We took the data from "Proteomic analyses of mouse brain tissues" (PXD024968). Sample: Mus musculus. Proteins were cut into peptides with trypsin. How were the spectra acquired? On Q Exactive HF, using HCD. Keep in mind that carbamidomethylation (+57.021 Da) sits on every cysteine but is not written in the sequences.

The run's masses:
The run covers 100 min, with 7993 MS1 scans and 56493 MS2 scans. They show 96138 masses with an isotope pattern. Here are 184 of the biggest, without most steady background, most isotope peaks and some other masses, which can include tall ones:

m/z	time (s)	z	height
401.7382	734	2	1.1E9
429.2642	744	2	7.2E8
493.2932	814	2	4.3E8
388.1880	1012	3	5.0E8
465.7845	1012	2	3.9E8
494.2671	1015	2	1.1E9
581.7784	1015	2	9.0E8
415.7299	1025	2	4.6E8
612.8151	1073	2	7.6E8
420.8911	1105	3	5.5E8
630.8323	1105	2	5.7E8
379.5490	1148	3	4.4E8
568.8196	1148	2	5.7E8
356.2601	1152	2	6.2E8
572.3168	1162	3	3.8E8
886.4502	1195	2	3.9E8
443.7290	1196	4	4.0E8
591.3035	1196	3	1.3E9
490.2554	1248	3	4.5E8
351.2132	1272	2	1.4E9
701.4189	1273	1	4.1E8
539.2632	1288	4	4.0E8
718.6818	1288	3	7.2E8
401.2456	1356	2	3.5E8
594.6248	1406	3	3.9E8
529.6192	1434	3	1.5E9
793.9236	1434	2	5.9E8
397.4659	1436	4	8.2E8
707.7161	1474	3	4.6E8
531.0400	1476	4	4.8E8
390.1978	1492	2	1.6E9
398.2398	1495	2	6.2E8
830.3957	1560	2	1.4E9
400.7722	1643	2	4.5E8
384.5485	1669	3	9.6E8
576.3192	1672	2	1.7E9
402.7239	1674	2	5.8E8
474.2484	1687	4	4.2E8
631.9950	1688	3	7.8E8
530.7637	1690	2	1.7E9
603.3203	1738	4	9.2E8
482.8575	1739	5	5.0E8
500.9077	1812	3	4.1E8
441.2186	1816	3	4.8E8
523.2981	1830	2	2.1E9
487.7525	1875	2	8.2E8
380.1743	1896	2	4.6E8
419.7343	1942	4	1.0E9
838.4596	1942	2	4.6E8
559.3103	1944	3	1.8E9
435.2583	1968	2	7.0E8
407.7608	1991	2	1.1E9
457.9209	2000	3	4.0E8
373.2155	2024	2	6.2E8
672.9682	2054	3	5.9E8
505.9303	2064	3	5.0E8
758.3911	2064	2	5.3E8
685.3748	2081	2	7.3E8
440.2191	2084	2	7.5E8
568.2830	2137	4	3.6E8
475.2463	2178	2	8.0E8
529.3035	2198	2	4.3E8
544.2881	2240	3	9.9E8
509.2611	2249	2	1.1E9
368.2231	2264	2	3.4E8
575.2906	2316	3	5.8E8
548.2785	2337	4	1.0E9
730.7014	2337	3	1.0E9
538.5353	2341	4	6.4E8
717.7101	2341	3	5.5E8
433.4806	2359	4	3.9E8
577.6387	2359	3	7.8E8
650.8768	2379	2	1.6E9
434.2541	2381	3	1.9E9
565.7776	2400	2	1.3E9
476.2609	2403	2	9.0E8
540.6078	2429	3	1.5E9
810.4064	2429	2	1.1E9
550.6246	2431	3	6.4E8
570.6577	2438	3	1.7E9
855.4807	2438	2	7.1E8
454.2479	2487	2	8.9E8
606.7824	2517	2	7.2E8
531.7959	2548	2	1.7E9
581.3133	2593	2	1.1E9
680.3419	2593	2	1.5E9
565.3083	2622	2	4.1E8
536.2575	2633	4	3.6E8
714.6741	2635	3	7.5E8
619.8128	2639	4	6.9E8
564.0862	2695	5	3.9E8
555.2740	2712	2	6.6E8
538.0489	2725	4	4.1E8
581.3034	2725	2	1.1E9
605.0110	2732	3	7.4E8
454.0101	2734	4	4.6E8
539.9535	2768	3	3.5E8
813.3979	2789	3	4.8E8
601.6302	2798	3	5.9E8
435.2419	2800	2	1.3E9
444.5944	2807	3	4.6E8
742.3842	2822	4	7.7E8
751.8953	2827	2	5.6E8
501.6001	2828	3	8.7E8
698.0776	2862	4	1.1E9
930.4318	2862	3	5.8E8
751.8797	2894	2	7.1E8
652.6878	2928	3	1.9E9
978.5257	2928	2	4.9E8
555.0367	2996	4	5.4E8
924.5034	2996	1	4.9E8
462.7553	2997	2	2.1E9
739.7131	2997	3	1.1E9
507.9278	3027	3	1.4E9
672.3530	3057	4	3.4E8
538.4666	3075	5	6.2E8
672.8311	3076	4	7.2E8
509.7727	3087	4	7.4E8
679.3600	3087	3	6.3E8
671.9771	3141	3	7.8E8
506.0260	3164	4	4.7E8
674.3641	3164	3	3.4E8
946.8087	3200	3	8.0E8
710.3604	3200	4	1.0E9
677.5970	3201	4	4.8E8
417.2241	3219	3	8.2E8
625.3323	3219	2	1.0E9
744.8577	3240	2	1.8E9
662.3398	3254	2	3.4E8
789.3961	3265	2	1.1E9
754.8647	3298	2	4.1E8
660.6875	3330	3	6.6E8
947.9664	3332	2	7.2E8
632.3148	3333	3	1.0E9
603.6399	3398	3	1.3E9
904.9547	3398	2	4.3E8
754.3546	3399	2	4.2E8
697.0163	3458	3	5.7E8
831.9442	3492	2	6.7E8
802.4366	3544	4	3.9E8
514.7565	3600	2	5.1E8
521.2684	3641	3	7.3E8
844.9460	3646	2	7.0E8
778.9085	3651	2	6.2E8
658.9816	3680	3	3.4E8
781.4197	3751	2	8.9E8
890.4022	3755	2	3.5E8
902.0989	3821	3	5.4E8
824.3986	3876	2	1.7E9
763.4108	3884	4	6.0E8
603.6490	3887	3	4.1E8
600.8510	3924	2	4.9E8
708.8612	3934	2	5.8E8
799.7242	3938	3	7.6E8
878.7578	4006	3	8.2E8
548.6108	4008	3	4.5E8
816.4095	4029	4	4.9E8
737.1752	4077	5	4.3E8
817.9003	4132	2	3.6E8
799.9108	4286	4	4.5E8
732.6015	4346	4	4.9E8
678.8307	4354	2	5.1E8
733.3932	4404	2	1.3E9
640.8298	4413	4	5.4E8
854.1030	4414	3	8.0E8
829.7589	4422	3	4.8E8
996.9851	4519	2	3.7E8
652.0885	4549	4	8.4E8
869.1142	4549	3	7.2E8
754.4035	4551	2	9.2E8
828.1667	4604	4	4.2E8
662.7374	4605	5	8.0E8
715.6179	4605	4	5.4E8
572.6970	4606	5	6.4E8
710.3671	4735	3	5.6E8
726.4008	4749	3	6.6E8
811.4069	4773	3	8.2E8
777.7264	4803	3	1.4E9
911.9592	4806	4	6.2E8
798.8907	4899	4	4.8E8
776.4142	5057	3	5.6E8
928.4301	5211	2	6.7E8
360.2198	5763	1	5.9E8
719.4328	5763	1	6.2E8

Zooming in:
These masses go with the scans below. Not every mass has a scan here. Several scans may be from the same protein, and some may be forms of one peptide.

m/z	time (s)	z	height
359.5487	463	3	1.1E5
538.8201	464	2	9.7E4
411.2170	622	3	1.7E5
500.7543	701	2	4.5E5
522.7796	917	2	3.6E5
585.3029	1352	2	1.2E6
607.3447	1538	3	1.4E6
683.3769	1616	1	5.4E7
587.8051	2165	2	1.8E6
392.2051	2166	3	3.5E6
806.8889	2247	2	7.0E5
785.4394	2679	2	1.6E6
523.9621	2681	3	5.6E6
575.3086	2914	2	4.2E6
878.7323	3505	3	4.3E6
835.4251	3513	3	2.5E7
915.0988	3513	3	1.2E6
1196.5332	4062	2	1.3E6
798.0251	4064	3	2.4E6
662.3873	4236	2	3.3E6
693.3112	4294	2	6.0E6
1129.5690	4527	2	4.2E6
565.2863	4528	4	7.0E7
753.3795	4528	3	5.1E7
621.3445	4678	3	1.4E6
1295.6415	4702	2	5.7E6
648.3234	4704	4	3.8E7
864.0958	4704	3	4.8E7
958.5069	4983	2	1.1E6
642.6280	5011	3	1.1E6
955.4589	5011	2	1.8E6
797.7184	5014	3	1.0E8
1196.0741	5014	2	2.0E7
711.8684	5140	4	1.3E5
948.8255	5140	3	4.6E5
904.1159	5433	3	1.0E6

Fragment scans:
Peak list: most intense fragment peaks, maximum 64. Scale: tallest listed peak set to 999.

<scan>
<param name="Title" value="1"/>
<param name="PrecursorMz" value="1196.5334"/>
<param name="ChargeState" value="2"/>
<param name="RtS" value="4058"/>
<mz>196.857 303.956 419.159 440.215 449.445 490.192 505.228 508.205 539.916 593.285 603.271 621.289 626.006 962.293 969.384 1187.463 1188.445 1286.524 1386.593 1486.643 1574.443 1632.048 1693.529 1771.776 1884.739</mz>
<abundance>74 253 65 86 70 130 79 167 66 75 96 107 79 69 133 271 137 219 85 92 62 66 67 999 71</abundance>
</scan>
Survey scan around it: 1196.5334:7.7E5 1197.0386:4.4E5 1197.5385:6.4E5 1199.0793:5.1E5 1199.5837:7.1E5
Fragment annotation: 969.384 y9, 1187.463 y11, 1286.524 y12, 1486.643 y14, 1771.776 y17, 508.205 b5, 621.289 b6, 419.159 b4-H2O, 490.192 b5-H2O, 603.271 b6-H2O
Hits:
1. SAYDALPSTTVVSMACCASGSTR (confidence 90%)

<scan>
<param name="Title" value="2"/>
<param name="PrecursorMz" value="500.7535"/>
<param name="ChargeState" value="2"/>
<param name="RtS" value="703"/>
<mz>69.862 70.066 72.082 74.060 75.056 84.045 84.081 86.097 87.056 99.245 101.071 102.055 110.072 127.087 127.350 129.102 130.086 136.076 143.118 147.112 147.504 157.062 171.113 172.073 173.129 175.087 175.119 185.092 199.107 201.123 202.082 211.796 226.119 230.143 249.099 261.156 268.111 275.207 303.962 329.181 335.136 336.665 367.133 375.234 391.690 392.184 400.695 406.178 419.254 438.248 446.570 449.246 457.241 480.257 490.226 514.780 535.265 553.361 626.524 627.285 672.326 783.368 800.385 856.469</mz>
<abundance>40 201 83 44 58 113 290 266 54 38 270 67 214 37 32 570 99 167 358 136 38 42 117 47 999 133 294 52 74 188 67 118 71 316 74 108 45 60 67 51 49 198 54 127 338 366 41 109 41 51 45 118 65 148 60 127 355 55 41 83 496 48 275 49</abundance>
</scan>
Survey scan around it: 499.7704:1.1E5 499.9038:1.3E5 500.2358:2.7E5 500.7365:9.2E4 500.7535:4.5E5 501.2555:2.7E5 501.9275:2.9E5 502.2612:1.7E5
Fragment annotation: 175.119 y1, 375.234 y3, 535.265 y4, 672.326 y5, 336.665 y5^2, 800.385 y6, 400.695 y6^2, 457.241 y7^2, 201.123 b2, 329.181 b3, 391.690 y6-H2O^2, 392.184 y6-NH3^2, 173.129 a2, 84.045 Q-NH3 immonium, 86.097 L/I immonium, 101.071 Q immonium, 110.072 H immonium
Hits:
1. SIQHCSIR (confidence 99%)

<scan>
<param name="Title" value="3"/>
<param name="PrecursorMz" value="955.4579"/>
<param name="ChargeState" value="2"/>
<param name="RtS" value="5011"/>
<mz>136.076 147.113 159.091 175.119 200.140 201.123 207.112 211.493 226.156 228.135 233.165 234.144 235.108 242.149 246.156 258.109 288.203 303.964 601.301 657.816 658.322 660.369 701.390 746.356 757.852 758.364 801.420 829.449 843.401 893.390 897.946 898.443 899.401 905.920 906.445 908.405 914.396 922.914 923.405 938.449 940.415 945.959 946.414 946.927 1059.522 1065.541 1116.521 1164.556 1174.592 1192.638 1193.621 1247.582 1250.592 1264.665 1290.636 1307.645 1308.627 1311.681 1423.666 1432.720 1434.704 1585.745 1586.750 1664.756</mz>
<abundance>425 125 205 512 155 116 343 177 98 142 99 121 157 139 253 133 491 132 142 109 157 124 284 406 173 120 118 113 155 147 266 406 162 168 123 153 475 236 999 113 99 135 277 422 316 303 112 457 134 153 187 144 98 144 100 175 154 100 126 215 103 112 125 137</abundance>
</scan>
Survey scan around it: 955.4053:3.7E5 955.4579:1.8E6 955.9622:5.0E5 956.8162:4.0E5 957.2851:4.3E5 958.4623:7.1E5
Fragment annotation: none made
Hits: not identified

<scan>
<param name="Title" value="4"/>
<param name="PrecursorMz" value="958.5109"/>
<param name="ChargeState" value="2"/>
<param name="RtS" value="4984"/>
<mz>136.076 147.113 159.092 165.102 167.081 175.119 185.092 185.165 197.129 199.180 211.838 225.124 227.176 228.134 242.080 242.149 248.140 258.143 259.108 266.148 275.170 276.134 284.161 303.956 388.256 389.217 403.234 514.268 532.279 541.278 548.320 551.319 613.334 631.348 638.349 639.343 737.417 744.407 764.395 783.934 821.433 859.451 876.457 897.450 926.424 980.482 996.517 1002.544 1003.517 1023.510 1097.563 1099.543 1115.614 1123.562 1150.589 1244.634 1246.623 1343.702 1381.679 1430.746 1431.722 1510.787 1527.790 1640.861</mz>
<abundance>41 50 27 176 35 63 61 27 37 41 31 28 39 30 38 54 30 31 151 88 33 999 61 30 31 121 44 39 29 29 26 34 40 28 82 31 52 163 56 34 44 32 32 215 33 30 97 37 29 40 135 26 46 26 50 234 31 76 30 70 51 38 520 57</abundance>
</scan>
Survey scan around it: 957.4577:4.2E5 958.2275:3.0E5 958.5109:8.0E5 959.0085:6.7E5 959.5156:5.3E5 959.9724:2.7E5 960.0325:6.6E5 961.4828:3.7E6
Fragment annotation: 147.113 y1, 275.170 y2, 388.256 y3, 551.319 y4, 638.349 y5, 737.417 y6, 897.450 y7, 996.517 y8, 1097.563 y9, 1244.634 y10, 1343.702 y11, 1430.746 y12, 1527.790 y13, 764.395 y13^2, 1640.861 y14, 276.134 b2, 389.217 b3, 258.143 y2-NH3, 876.457 y15-NH3^2, 259.108 b2-NH3, 248.140 a2, 167.081 int. PS-H2O, 185.092 int. PS, 242.149 int. QI, 266.148 int. PSV-H2O, 284.161 int. PSV, 532.279 int. PSVFT, 631.348 int. PSVFTV, 136.076 Y immonium
Hits:
1. FQIPSVFTVCVSYLQK (confidence 90%)

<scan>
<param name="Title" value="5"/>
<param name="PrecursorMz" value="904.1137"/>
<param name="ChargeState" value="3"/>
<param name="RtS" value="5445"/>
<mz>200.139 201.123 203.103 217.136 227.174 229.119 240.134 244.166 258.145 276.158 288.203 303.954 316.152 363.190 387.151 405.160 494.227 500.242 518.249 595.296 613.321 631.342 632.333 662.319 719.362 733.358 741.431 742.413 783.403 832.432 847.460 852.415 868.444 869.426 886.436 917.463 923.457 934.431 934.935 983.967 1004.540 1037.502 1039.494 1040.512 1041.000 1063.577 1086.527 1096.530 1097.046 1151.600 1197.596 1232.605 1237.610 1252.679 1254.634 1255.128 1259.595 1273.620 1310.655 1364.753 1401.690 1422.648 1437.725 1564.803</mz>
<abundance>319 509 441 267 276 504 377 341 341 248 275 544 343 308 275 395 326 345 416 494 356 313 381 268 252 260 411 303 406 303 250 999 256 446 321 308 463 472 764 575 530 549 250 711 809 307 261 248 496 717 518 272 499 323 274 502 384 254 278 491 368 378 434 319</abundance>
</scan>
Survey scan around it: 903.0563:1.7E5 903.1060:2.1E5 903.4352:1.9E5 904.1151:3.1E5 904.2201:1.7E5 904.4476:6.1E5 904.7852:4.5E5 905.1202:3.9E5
Fragment annotation: none made
Hits: unknown

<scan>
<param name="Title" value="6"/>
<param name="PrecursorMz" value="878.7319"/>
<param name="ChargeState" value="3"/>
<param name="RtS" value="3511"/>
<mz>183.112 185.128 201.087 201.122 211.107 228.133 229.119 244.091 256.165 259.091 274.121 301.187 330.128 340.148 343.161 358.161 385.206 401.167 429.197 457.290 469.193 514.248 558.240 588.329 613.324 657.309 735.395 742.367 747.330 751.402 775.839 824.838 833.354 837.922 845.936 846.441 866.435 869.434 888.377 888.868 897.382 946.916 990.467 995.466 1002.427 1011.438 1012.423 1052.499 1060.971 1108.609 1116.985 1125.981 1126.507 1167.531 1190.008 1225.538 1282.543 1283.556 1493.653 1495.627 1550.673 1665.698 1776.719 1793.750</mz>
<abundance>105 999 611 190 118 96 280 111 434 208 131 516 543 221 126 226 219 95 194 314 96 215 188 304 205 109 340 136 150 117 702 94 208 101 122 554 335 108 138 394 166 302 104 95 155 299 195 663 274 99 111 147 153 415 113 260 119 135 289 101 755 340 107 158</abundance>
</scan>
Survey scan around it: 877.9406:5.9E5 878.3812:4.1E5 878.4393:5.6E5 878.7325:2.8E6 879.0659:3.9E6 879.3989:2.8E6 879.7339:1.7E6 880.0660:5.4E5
Fragment annotation: 301.187 y3, 457.290 y4, 588.329 y5, 735.395 y6, 866.435 y7, 1052.499 y9, 1167.531 y10, 1282.543 y11, 1493.653 y13, 747.330 y13^2, 1550.673 y14, 775.839 y14^2, 1665.698 y15, 833.354 y15^2, 1793.750 y16, 897.382 y16^2, 946.916 y17^2, 1011.438 y18^2, 1060.971 y19^2, 1190.008 y21^2, 1225.538 y22^2, 185.128 b2, 256.165 b3, 385.206 b4, 514.248 b5, 613.324 b6, 742.367 b7, 824.838 y15-NH3^2, 1776.719 y16-NH3, 888.377 y16-H2O^2, 888.868 y16-NH3^2, 1002.427 y18-H2O^2, 1116.985 y20-NH3^2, 201.087 int. AE, 201.122 int. EV-CO, 211.107 int. EV-H2O, 228.133 int. VQ, 229.119 int. EV, 244.091 int. QD, 259.091 int. EE, 330.128 int. AEE, 340.148 int. EEV-H2O, 343.161 int. VQD, 358.161 int. EEV, 429.197 int. AEEV, 1283.556 y11 isotope
Hits:
1. ALAEEVEVQDGPNDDGEMFMRPGK (confidence 99%)

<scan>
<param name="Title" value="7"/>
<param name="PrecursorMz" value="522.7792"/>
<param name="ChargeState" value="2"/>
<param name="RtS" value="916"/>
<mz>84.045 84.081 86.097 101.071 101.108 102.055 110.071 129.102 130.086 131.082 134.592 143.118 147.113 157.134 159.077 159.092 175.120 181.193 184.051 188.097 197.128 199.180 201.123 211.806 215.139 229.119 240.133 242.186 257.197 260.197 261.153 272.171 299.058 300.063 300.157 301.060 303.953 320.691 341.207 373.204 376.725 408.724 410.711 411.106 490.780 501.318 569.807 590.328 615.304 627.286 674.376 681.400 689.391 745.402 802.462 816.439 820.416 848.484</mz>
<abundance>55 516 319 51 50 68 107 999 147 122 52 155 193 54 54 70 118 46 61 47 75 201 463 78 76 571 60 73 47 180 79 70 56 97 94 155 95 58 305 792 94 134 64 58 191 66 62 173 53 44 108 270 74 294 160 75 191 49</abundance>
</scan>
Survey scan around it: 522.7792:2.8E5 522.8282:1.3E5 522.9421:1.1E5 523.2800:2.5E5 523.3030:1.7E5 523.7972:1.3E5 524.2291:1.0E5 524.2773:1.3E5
Fragment annotation: 175.120 y1, 272.171 y2, 501.318 y4, 745.402 y6, 373.204 y6^2, 816.439 y7, 408.724 y7^2, 229.119 b2, 300.157 b3, 341.207 y6-CH4SO^2, 376.725 y7-CH4SO^2, 201.123 a2, 490.780 p-CH4SO^2, 84.081 K-NH3 immonium, 86.097 L/I immonium, 101.108 K immonium
Hits:
1. DLAPM(+15.99)KTPR (confidence 98%)

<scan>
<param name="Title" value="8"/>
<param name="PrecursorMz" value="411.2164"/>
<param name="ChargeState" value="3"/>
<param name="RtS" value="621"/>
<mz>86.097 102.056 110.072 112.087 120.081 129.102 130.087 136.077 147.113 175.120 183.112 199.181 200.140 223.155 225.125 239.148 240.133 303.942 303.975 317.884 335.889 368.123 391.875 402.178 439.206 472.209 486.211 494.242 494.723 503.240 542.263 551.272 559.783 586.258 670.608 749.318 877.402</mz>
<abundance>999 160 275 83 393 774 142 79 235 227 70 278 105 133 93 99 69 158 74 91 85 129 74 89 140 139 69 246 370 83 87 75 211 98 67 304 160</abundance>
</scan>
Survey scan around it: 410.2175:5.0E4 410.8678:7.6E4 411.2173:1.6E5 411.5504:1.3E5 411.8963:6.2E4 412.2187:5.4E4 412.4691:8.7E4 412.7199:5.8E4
Fragment annotation: 175.120 y1, 472.209 y3, 586.258 y4, 749.318 y5, 439.206 y6^2, 503.240 y7^2, 559.783 y8^2, 494.723 y7-NH3^2, 551.272 y8-NH3^2, 199.181 a2, 86.097 L/I immonium, 110.072 H immonium, 112.087 R-NH3 immonium, 136.077 Y immonium
Hits:
1. ILQKYNHCR (confidence 99%)

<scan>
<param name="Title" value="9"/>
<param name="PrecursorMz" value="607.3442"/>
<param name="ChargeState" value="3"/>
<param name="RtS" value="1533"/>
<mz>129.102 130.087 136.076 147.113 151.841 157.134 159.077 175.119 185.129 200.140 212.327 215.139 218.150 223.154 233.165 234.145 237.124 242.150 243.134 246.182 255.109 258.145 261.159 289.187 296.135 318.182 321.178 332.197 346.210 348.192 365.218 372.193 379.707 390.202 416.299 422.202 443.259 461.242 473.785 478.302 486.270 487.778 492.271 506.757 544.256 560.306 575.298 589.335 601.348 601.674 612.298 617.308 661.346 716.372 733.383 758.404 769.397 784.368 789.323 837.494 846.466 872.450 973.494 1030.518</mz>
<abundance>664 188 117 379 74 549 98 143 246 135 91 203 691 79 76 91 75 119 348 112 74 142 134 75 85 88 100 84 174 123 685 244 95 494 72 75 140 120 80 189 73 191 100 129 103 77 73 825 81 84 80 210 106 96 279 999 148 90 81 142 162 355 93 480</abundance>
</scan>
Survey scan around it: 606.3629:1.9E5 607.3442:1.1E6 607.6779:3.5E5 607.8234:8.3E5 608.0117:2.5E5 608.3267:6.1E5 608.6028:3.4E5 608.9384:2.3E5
Fragment annotation: 175.119 y1, 416.299 y3, 733.383 y6, 846.466 y7, 492.271 y8^2, 837.494 b7, 487.778 b8^2, 200.140 y3-NH3^2, 758.404 b13-NH3^2
Hits:
1. RKPLNIDHLSDDKLR (confidence 90%)
Looks chimeric with: ALGTNPTNAEVK [z=2] - 147.113 y1, 185.129 b2, 242.150 b3, 246.182 y2, 560.306 y5, 872.450 y8, 973.494 y9, 1030.518 y10

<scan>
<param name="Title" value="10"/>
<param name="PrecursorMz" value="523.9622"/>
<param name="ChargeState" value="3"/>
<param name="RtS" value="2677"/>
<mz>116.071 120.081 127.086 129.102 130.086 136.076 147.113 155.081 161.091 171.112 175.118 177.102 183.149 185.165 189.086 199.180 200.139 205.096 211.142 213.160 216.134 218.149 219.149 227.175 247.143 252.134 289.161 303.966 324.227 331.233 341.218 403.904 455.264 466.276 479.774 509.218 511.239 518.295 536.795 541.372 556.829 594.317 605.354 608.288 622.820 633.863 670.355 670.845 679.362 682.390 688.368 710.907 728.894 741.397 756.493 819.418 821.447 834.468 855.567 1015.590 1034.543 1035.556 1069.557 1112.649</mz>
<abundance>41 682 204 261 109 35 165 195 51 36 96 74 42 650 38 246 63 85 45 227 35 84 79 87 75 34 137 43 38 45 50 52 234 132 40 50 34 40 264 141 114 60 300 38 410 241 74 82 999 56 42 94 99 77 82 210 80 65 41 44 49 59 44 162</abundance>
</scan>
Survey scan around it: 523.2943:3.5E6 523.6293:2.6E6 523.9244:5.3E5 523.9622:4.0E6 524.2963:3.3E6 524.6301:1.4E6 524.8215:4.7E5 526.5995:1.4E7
Fragment annotation: 175.118 y1, 289.161 y2, 479.774 y8^2, 536.795 y9^2, 622.820 y11^2, 679.362 y12^2, 728.894 y13^2, 213.160 b2, 670.355 y5-NH3, 741.397 y6-NH3, 670.845 y12-NH3^2, 185.165 a2
Hits:
1. LVLGDNSLAIRENR (confidence 99%)
Looks chimeric with: FGPGPPCVSKPLLAK [z=3] - 147.113 y1, 205.096 b2, 218.149 y2, 331.233 y3, 541.372 y5, 756.493 y7, 855.567 y8, 1015.590 y9, 1112.649 y10

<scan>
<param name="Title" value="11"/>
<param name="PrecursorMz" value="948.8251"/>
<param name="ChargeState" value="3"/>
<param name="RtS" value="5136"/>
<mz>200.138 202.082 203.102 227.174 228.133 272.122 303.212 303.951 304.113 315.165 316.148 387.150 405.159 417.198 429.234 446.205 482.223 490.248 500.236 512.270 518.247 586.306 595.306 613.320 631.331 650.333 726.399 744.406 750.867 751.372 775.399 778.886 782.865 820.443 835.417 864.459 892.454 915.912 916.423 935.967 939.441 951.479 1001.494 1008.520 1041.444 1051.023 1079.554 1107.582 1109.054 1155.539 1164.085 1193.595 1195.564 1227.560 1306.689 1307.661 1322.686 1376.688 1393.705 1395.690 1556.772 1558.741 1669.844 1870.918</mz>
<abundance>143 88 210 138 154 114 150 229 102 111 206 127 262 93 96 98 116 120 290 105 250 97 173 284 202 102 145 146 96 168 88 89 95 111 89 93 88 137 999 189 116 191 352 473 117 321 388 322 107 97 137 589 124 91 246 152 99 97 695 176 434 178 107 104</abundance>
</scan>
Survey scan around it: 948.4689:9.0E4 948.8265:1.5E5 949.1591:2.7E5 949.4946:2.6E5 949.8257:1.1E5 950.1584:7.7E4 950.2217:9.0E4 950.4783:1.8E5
Fragment annotation: 303.212 y2, 650.333 y5, 751.372 y6, 864.459 y7, 951.479 y8, 1008.520 y9, 1079.554 y10, 1193.595 y11, 1306.689 y12, 1393.705 y13, 1556.772 y14, 778.886 y14^2, 1669.844 y15, 835.417 y15^2, 892.454 y16^2, 1870.918 y17, 935.967 y17^2, 1001.494 y18^2, 1051.023 y19^2, 1107.582 y20^2, 1164.085 y21^2, 203.102 b2, 405.159 b4, 518.247 b5, 631.331 b6, 744.406 b7, 1376.688 y13-NH3, 272.122 b3-H2O, 387.150 b4-H2O, 500.236 b5-H2O, 613.320 b6-H2O, 726.399 b7-H2O, 490.248 a5, 200.138 int. NL-CO, 202.082 int. SN, 227.174 int. LL, 228.133 int. NL, 304.113 int. TSD, 315.165 int. SNL, 316.148 int. SDL, 417.198 int. TSDL, 429.234 int. SDLL, 446.205 int. MSNL
Hits:
1. TTSDLLLVMSNLYSLNAGSLTMSEKR (confidence 99%)

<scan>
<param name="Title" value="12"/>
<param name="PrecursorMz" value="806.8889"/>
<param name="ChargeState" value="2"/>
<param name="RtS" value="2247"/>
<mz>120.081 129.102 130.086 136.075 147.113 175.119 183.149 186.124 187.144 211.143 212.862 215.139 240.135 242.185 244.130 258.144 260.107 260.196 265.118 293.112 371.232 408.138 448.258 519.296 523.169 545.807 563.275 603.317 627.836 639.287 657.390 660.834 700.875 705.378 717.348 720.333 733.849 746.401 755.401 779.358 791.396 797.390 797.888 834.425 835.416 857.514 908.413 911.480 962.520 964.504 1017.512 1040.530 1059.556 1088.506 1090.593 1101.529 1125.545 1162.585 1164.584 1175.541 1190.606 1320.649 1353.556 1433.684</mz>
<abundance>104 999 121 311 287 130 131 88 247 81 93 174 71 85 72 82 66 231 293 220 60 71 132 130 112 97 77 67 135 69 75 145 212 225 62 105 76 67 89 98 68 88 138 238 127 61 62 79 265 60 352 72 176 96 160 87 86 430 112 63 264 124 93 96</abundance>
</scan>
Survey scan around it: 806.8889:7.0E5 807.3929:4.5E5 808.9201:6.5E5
Fragment annotation: 147.113 y1, 260.196 y2, 448.258 y4, 519.296 y5, 705.378 y6, 834.425 y7, 962.520 y8, 1090.593 y9, 545.807 y9^2, 603.317 y10^2, 1320.649 y11, 660.834 y11^2, 293.112 b2, 408.138 b3, 523.169 b4, 779.358 b6, 908.413 b7, 1353.556 b11, 129.102 y1-H2O, 130.086 y1-NH3, 242.185 y2-H2O, 265.118 a2, 797.888 p-H2O^2, 260.107 int. AGM, 136.075 Y immonium
Hits:
1. YEDDKKEWAGMLK (confidence 99%)

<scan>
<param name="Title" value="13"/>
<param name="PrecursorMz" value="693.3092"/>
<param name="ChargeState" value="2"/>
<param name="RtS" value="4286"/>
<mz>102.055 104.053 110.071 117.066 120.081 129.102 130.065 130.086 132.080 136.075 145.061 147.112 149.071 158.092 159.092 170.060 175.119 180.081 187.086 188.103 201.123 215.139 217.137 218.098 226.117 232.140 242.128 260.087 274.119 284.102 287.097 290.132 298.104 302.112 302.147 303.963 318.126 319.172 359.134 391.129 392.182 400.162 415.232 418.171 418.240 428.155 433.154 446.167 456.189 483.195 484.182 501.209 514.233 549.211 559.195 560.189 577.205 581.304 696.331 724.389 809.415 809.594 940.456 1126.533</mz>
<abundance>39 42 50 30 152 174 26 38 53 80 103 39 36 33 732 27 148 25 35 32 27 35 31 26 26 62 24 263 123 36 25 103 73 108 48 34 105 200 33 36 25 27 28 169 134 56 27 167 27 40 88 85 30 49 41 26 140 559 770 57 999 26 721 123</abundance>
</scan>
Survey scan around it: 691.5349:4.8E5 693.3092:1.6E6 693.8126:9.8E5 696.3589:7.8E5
Fragment annotation: 175.119 y1, 232.140 y2, 319.172 y3, 418.240 y4, 581.304 y5, 696.331 y6, 809.415 y7, 940.456 y8, 1126.533 y9, 145.061 b2, 260.087 b3, 446.167 b4, 577.205 b5, 158.092 y1-NH3, 302.147 y3-NH3, 428.155 b4-H2O, 559.195 b5-H2O, 117.066 a2, 418.171 a4, 549.211 a5, 274.119 int. DW-CO, 290.132 int. WM-CO, 302.112 int. DW, 318.126 int. WM, 359.134 int. GDW, 392.182 int. IDY, 433.154 int. DWM, 104.053 M immonium, 136.075 Y immonium, 159.092 W immonium
Hits:
1. SGDWMIDYVSGR (confidence 99%)

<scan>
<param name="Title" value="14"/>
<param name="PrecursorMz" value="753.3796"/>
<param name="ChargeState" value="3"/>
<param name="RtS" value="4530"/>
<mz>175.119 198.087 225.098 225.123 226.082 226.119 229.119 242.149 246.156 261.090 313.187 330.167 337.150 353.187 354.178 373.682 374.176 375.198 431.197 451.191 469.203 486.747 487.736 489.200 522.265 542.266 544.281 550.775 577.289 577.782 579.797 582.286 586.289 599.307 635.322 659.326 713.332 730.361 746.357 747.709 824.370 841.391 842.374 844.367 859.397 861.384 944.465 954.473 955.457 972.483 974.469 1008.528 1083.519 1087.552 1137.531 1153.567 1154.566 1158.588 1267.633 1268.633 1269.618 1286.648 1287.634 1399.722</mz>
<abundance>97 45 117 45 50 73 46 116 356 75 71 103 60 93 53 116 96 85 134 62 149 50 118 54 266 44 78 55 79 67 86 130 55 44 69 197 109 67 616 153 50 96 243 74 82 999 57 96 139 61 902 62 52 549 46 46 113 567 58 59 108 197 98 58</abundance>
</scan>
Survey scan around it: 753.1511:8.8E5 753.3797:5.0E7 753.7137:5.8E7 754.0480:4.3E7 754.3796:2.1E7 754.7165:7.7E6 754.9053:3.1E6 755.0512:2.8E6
Fragment annotation: 175.119 y1, 246.156 y2, 375.198 y3, 522.265 y4, 659.326 y5, 330.167 y5^2, 746.357 y6, 373.682 y6^2, 861.384 y7, 431.197 y7^2, 974.469 y8, 487.736 y8^2, 1087.552 y9, 544.281 y9^2, 1158.588 y10, 579.797 y10^2, 1286.648 y11, 1399.722 y12, 944.465 y16^2, 599.307 b5, 730.361 b6, 859.397 b7, 972.483 b8, 486.747 b8^2, 550.775 b9^2, 586.289 b10^2, 844.367 y7-NH3, 1268.633 y11-H2O, 1269.618 y11-NH3, 635.322 y11-NH3^2, 225.098 b2-H2O, 226.082 b2-NH3, 354.178 b3-NH3, 469.203 b4-NH3, 582.286 b5-NH3, 713.332 b6-NH3, 841.391 b7-H2O, 842.374 b7-NH3, 954.473 b8-H2O, 955.457 b8-NH3, 1083.519 b9-NH3, 542.266 b9-NH3^2, 1153.567 b10-H2O, 577.289 b10-H2O^2, 577.782 b10-NH3^2, 1267.633 b11-NH3, 747.709 p-NH3^3, 229.119 int. DL, 242.149 int. LQ, 261.090 int. ME, 313.187 int. LQA, 374.176 int. LME, 489.200 int. DLME
Hits:
1. QNKDLMELQALIDSHFEAR (confidence 99%)

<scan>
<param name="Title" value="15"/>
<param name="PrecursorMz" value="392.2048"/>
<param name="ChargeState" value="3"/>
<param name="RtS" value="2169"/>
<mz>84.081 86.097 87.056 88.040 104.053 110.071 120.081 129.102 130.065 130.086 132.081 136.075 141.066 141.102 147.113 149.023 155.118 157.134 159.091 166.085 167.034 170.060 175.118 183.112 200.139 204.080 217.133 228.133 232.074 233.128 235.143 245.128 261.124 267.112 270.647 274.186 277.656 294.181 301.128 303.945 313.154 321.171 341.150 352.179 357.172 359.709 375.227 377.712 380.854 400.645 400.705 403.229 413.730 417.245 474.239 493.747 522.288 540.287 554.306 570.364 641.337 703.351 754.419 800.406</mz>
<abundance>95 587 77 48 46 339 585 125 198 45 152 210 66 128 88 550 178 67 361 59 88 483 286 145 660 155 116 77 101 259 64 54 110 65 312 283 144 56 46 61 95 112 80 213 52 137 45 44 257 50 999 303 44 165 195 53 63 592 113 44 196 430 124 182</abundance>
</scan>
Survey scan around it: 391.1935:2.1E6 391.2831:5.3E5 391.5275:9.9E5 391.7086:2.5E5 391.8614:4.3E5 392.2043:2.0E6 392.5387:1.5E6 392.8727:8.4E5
Fragment annotation: 175.118 y1, 274.186 y2, 403.229 y3, 540.287 y4, 270.647 y4^2, 703.351 y5, 352.179 y5^2, 800.406 y6, 400.705 y6^2, 474.239 y7^2, 228.133 b2, 87.056 a1, 200.139 a2, 217.133 int. FP-CO, 233.128 int. PY-CO, 245.128 int. FP, 261.124 int. PY, 301.128 int. YH, 86.097 L/I immonium, 110.071 H immonium, 120.081 F immonium, 136.075 Y immonium
Hits:
1. NIFPYHEVR (confidence 99%)
Looks chimeric with: WCALSHLER [z=3] - 417.245 y3, 554.306 y4, 641.337 y5, 754.419 y6

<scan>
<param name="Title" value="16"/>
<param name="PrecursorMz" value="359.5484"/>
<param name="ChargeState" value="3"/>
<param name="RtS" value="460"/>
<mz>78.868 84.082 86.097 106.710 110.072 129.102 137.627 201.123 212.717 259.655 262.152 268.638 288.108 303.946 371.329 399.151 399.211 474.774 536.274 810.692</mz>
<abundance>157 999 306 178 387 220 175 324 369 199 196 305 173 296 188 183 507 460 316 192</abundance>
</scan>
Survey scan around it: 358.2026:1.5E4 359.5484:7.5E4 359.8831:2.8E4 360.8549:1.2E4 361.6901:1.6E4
Fragment annotation: 262.152 y2, 399.211 y3, 536.274 y4, 268.638 y4^2, 474.774 y8^2, 201.123 int. SL, 84.082 K-NH3 immonium, 86.097 L/I immonium, 110.072 H immonium
Hits:
1. KSLLVHHSR (confidence 99%)

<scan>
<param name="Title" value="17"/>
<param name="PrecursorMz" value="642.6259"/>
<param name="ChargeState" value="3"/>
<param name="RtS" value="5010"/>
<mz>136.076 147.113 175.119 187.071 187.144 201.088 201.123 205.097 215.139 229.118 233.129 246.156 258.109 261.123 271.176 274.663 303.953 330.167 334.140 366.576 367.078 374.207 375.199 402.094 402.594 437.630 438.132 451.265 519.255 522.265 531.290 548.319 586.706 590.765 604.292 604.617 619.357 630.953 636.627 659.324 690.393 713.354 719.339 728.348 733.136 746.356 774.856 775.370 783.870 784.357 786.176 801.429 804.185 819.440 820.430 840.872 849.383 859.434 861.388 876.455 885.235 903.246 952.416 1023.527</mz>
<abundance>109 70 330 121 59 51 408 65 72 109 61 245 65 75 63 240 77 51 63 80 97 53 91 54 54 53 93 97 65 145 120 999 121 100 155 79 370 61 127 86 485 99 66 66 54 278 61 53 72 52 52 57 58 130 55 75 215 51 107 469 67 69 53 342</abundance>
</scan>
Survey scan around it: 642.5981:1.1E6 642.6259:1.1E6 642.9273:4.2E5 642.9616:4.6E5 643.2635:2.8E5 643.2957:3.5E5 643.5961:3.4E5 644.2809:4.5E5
Compared with scan 14, this peptide measures about 332.26 Da lighter. Recurring here: scan 14's y1, y2, y3, y4, y5, y5^2, y6 and y7.
Fragment annotation: 175.119 y1, 246.156 y2, 375.199 y3, 522.265 y4, 659.324 y5, 330.167 y5^2, 746.356 y6, 861.388 y7, 783.870 y13^2, 849.383 y14^2, 229.118 b2, 952.416 b8, 840.872 b14^2, 728.348 y6-H2O, 774.856 y13-H2O^2, 201.123 a2, 636.627 p-H2O^3
Hits:
1. DLMELQALIDSHFEAR + a calcium ion in place of two protons (+37.947 Da) (site open) (confidence 90%)

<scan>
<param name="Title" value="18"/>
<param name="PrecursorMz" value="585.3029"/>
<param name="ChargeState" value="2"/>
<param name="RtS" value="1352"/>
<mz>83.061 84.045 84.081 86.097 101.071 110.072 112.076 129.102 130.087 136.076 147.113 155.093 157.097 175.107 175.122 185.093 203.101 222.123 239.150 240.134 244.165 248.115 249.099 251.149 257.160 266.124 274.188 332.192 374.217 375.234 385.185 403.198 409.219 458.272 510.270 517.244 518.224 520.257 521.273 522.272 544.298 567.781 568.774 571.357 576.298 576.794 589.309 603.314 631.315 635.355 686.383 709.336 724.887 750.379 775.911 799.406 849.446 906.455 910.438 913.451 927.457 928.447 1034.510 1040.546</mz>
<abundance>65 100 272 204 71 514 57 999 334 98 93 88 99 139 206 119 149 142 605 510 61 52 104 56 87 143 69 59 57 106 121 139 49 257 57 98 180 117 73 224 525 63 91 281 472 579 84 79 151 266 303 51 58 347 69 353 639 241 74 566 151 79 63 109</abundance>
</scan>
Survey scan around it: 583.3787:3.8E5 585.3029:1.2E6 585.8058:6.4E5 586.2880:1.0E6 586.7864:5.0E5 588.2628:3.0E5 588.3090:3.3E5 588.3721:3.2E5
Fragment annotation: 175.122 y1, 274.188 y2, 375.234 y3, 522.272 y4, 635.355 y5, 750.379 y6, 913.451 y7, 521.273 y8^2, 257.160 b2, 458.272 y4-CH4SO, 571.357 y5-CH4SO, 686.383 y6-CH4SO, 849.446 y7-CH4SO, 239.150 b2-H2O, 240.134 b2-NH3, 403.198 b3-NH3, 517.244 b4-H2O, 518.224 b4-NH3, 631.315 b5-NH3, 101.071 a1, 576.298 p-H2O^2, 576.794 p-NH3^2, 84.045 Q-NH3 immonium, 84.081 K-NH3 immonium, 86.097 L/I immonium, 136.076 Y immonium
Hits:
1. QKYDIM(+15.99)TVR (confidence 99%)

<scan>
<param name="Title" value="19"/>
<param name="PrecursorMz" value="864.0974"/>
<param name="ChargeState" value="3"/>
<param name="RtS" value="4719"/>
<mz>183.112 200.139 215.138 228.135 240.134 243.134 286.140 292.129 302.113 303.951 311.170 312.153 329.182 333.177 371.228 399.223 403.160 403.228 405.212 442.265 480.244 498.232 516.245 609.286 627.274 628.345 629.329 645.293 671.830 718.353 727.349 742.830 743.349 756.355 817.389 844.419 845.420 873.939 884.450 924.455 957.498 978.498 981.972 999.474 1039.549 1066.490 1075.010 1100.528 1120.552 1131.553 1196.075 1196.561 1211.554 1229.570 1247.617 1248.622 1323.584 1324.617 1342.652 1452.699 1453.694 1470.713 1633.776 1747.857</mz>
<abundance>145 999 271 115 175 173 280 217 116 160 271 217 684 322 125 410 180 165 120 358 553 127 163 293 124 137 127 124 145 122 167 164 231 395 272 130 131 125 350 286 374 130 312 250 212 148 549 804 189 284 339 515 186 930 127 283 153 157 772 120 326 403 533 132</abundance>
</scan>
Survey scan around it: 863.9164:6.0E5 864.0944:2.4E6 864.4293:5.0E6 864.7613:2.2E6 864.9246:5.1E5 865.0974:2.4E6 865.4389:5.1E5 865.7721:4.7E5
Fragment annotation: 333.177 y3, 480.244 y4, 609.286 y5, 756.355 y6, 884.450 y7, 999.474 y8, 1100.528 y9, 1229.570 y10, 1342.652 y11, 671.830 y11^2, 1470.713 y12, 1633.776 y13, 817.389 y13^2, 873.939 y14^2, 924.455 y15^2, 981.972 y16^2, 1075.010 y17^2, 1131.553 y18^2, 1196.075 y19^2, 200.139 b2, 329.182 b3, 442.265 b4, 628.345 b5, 844.419 b7, 957.498 b8, 1248.622 b10, 1211.554 y10-H2O, 1452.699 y12-H2O, 1453.694 y12-NH3, 727.349 y12-NH3^2, 1066.490 y17-NH3^2, 183.112 b2-NH3, 311.170 b3-H2O, 312.153 b3-NH3, 215.138 int. TL, 243.134 int. EL, 292.129 int. YQ, 302.113 int. WD, 371.228 int. KEL, 403.160 int. WDT, 405.212 int. LYQ, 516.245 int. LWDT, 845.420 b7 isotope
Hits:
1. AKELWDTLYQLETDKFEFGEK (confidence 99%)

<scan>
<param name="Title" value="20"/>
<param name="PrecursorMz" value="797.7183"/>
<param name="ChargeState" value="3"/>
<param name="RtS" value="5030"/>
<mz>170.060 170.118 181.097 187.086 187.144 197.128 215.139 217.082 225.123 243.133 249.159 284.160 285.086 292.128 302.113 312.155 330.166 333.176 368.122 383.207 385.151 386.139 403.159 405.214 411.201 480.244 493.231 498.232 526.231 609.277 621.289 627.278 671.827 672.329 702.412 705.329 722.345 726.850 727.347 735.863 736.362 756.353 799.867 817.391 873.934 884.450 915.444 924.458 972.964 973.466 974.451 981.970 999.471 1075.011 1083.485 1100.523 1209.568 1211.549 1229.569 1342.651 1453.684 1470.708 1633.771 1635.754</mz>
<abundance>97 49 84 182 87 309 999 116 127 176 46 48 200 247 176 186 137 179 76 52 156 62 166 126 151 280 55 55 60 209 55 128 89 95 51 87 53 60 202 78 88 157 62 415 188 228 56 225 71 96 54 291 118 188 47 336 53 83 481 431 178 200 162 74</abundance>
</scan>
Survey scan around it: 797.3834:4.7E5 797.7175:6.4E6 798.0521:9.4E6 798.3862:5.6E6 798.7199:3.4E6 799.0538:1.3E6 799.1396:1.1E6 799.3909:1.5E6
Relative to scan 19, this peptide measures about 199.14 Da lighter. The peaks in common include that scan's y11^2, y12, y13, y13^2, y14^2, y15^2, y16^2 and y17^2. Shifted by that mass: that scan's b4 to 243.133 (b2 here).
Fragment annotation: 333.176 y3, 480.244 y4, 756.353 y6, 884.450 y7, 999.471 y8, 1100.523 y9, 1229.569 y10, 1342.651 y11, 671.827 y11^2, 1470.708 y12, 735.863 y12^2, 1633.771 y13, 817.391 y13^2, 873.934 y14^2, 924.458 y15^2, 981.970 y16^2, 1075.011 y17^2, 243.133 b2, 1083.485 y9-NH3, 1211.549 y10-H2O, 1453.684 y12-NH3, 726.850 y12-H2O^2, 727.347 y12-NH3^2, 915.444 y15-H2O^2, 972.964 y16-H2O^2, 973.466 y16-NH3^2, 225.123 b2-H2O, 411.201 b3-H2O, 526.231 b4-H2O, 627.278 b5-H2O, 215.139 a2, 217.082 int. DT, 292.128 int. YQ, 302.113 int. WD, 312.155 int. DTL-H2O, 330.166 int. DTL, 385.151 int. WDT-H2O, 403.159 int. WDT, 405.214 int. LYQ, 493.231 int. DTLY, 672.329 y11^2 isotope, 736.362 y12^2 isotope
Hits:
1. ELWDTLYQLETDKFEFGEK (confidence 99%)

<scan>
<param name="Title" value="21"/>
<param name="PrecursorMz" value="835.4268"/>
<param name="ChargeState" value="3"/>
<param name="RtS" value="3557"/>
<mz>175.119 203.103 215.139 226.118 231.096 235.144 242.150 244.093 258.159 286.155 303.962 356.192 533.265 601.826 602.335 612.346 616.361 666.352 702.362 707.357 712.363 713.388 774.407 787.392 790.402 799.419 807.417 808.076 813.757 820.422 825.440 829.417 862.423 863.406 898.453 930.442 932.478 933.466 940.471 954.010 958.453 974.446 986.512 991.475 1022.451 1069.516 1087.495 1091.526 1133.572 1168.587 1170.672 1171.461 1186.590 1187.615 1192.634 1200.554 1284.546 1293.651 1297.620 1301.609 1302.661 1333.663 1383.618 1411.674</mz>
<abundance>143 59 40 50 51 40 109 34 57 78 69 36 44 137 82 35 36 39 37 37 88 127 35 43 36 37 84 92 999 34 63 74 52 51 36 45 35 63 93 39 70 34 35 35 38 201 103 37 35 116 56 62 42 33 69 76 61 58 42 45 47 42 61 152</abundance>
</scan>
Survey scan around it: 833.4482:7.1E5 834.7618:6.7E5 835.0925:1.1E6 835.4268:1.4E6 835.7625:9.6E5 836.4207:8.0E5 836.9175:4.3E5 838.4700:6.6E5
Fragment annotation: 175.119 y1, 533.265 y4, 862.423 y7, 933.466 y8, 601.826 y10^2, 666.352 y11^2, 930.442 b8, 1301.609 b11, 813.757 p-CH4SO^3, 829.417 p-NH3^3
Hits:
1. RANLM(+15.99)QAEIEELRASLEQTER isolated at M+1 (confidence 90%)

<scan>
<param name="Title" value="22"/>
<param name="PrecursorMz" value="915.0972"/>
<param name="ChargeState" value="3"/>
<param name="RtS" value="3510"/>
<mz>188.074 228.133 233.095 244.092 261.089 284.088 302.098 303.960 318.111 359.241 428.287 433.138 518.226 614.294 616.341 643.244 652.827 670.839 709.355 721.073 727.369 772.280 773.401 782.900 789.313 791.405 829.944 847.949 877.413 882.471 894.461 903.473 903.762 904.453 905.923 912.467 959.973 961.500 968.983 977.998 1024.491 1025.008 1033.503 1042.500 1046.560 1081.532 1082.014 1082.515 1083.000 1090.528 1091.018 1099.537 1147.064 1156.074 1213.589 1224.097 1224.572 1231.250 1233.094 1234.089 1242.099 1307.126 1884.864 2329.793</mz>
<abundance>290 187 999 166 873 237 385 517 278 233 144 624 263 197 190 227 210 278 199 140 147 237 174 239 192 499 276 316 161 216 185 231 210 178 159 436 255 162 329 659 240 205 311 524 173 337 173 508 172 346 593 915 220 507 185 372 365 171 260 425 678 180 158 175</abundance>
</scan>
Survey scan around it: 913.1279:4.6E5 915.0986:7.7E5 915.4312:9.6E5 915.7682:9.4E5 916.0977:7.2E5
Fragment annotation: 904.453 y16^2, 977.998 y17^2, 1042.500 y18^2, 1099.537 y19^2, 1156.074 y20^2, 1213.589 y21^2, 1242.099 y22^2, 261.089 b2, 318.111 b3, 433.138 b4, 789.313 b7, 968.983 y17-H2O^2, 1033.503 y18-H2O^2, 1090.528 y19-H2O^2, 1091.018 y19-NH3^2, 1147.064 y20-H2O^2, 1233.094 y22-H2O^2, 643.244 b6-NH3, 772.280 b7-NH3, 1083.000 b19-NH3^2, 233.095 a2, 228.133 int. LN, 244.092 int. NE, 284.088 int. EGD-H2O, 302.098 int. EGD
Hits:
1. MEGDLNEM(+15.99)EIQLSQANRIASEAQK with a sodium ion in place of a proton (+21.982 Da); the site is not settled (confidence 40%)

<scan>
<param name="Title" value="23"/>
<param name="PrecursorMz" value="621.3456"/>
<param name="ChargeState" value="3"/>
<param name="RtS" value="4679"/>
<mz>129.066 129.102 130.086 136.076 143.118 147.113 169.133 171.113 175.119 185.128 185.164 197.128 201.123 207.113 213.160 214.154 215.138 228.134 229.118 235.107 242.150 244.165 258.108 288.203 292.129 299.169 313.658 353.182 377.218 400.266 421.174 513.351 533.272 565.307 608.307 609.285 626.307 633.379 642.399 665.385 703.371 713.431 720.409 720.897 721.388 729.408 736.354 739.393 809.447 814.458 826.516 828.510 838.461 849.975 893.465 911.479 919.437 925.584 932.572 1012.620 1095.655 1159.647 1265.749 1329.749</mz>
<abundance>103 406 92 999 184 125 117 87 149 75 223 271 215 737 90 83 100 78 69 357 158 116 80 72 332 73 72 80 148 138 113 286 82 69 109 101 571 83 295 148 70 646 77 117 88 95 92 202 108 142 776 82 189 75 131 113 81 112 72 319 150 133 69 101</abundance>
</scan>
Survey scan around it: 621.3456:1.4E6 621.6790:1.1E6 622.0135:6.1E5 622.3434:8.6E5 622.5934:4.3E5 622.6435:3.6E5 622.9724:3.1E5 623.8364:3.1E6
Fragment annotation: 147.113 y1, 244.165 y2, 400.266 y3, 513.351 y4, 642.399 y5, 713.431 y6, 826.516 y7, 925.584 y8, 1012.620 y9, 1159.647 y10, 1329.749 y12, 665.385 y12^2, 729.408 y13^2, 814.458 y15^2, 849.975 y16^2, 235.107 b2, 292.129 b3, 533.272 b5, 703.371 b7, 129.102 y1-H2O, 130.086 y1-NH3, 1095.655 y10-CH4SO, 1265.749 y12-CH4SO, 633.379 y12-CH4SO^2, 720.409 y13-H2O^2, 720.897 y13-NH3^2, 919.437 b9-H2O, 207.113 a2, 129.066 int. AG, 143.118 int. GL-CO, 171.113 int. GL, 185.128 int. LA, 185.164 int. VL-CO, 213.160 int. VL, 214.154 int. LQ-CO, 242.150 int. LQ, 299.169 int. GLQ, 136.076 Y immonium
Hits:
1. YAGLQGLM(+15.99)SVLAEIRPK (confidence 99%)

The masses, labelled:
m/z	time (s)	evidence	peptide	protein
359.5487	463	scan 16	KSLLVHHSR	Rpl3l
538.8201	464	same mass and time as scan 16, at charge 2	KSLLVHHSR	Rpl3l
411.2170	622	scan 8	ILQKYNHCR	Ugp2
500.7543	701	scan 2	SIQHCSIR	Fbn1
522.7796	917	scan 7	DLAPM(+15.99)KTPR	Klhl41
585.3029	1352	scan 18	QKYDIM(+15.99)TVR	a variant or close relative of Tnnt3
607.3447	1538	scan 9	RKPLNIDHLSDDKLR	Tnnt3
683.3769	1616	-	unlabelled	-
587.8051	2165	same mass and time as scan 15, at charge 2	NIFPYHEVR	Agl
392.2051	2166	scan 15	NIFPYHEVR	Agl
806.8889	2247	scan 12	YEDDKKEWAGMLK	Klhl41
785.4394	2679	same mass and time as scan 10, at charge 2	LVLGDNSLAIRENR	Got1
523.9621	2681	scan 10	LVLGDNSLAIRENR	Got1
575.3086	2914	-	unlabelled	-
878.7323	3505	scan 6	ALAEEVEVQDGPNDDGEMFMRPGK	Cyc1
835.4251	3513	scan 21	RANLM(+15.99)QAEIEELRASLEQTER isolated at M+1	Myh4
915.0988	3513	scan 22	MEGDLNEM(+15.99)EIQLSQANRIASEAQK, carrying a sodium ion in place of a proton (+21.982 Da) at an undetermined site (only a guess)	Myh6, if the peptide is right
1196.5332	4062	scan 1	SAYDALPSTTVVSMACCASGSTR	Agl
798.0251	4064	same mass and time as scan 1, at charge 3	SAYDALPSTTVVSMACCASGSTR	Agl
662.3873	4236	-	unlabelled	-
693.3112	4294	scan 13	SGDWMIDYVSGR	Agl
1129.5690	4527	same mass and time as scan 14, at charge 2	QNKDLMELQALIDSHFEAR	Tnnt3
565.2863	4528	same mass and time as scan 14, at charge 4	QNKDLMELQALIDSHFEAR	Tnnt3
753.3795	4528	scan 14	QNKDLMELQALIDSHFEAR	Tnnt3
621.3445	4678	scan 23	YAGLQGLM(+15.99)SVLAEIRPK	Agl
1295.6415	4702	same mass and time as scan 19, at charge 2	AKELWDTLYQLETDKFEFGEK	Tnnt3
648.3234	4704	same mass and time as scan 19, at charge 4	AKELWDTLYQLETDKFEFGEK	Tnnt3
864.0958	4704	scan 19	AKELWDTLYQLETDKFEFGEK	Tnnt3
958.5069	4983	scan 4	FQIPSVFTVCVSYLQK	Klhl41
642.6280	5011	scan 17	DLMELQALIDSHFEAR plus a calcium ion in place of two protons (+37.947 Da), site not determined	Tnnt3
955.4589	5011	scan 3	unlabelled	-
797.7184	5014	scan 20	ELWDTLYQLETDKFEFGEK	Tnnt3
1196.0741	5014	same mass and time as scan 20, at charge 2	ELWDTLYQLETDKFEFGEK	Tnnt3
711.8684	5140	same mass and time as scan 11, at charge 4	TTSDLLLVMSNLYSLNAGSLTMSEKR	Ugp2
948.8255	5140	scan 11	TTSDLLLVMSNLYSLNAGSLTMSEKR	Ugp2
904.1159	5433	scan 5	unlabelled	-

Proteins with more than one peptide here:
- Scans 1, 13, 15 and 23: 4 peptides of Glycogen debranching enzyme (Agl, F8VPN4). These scans cover residues 636-658, 933-949, 962-973 and 1304-1312 of its 1532 residues.
- Scans 4, 7 and 12: 3 peptides of Kelch-like protein 41 (Klhl41, A2AUC9). These scans cover residues 113-128, 477-485 and 571-583 of its 606 residues.
- Scans 8 and 11: 2 peptides of UTP--glucose-1-phosphate uridylyltransferase (Ugp2, Q91ZJ5). These scans cover residues 174-182 and 397-422 of its 508 residues.
- Scans 9, 14, 17, 18, 19 and 20: 6 peptides of Troponin T, fast skeletal muscle (Tnnt3, Q9QZ47) or of its close relatives.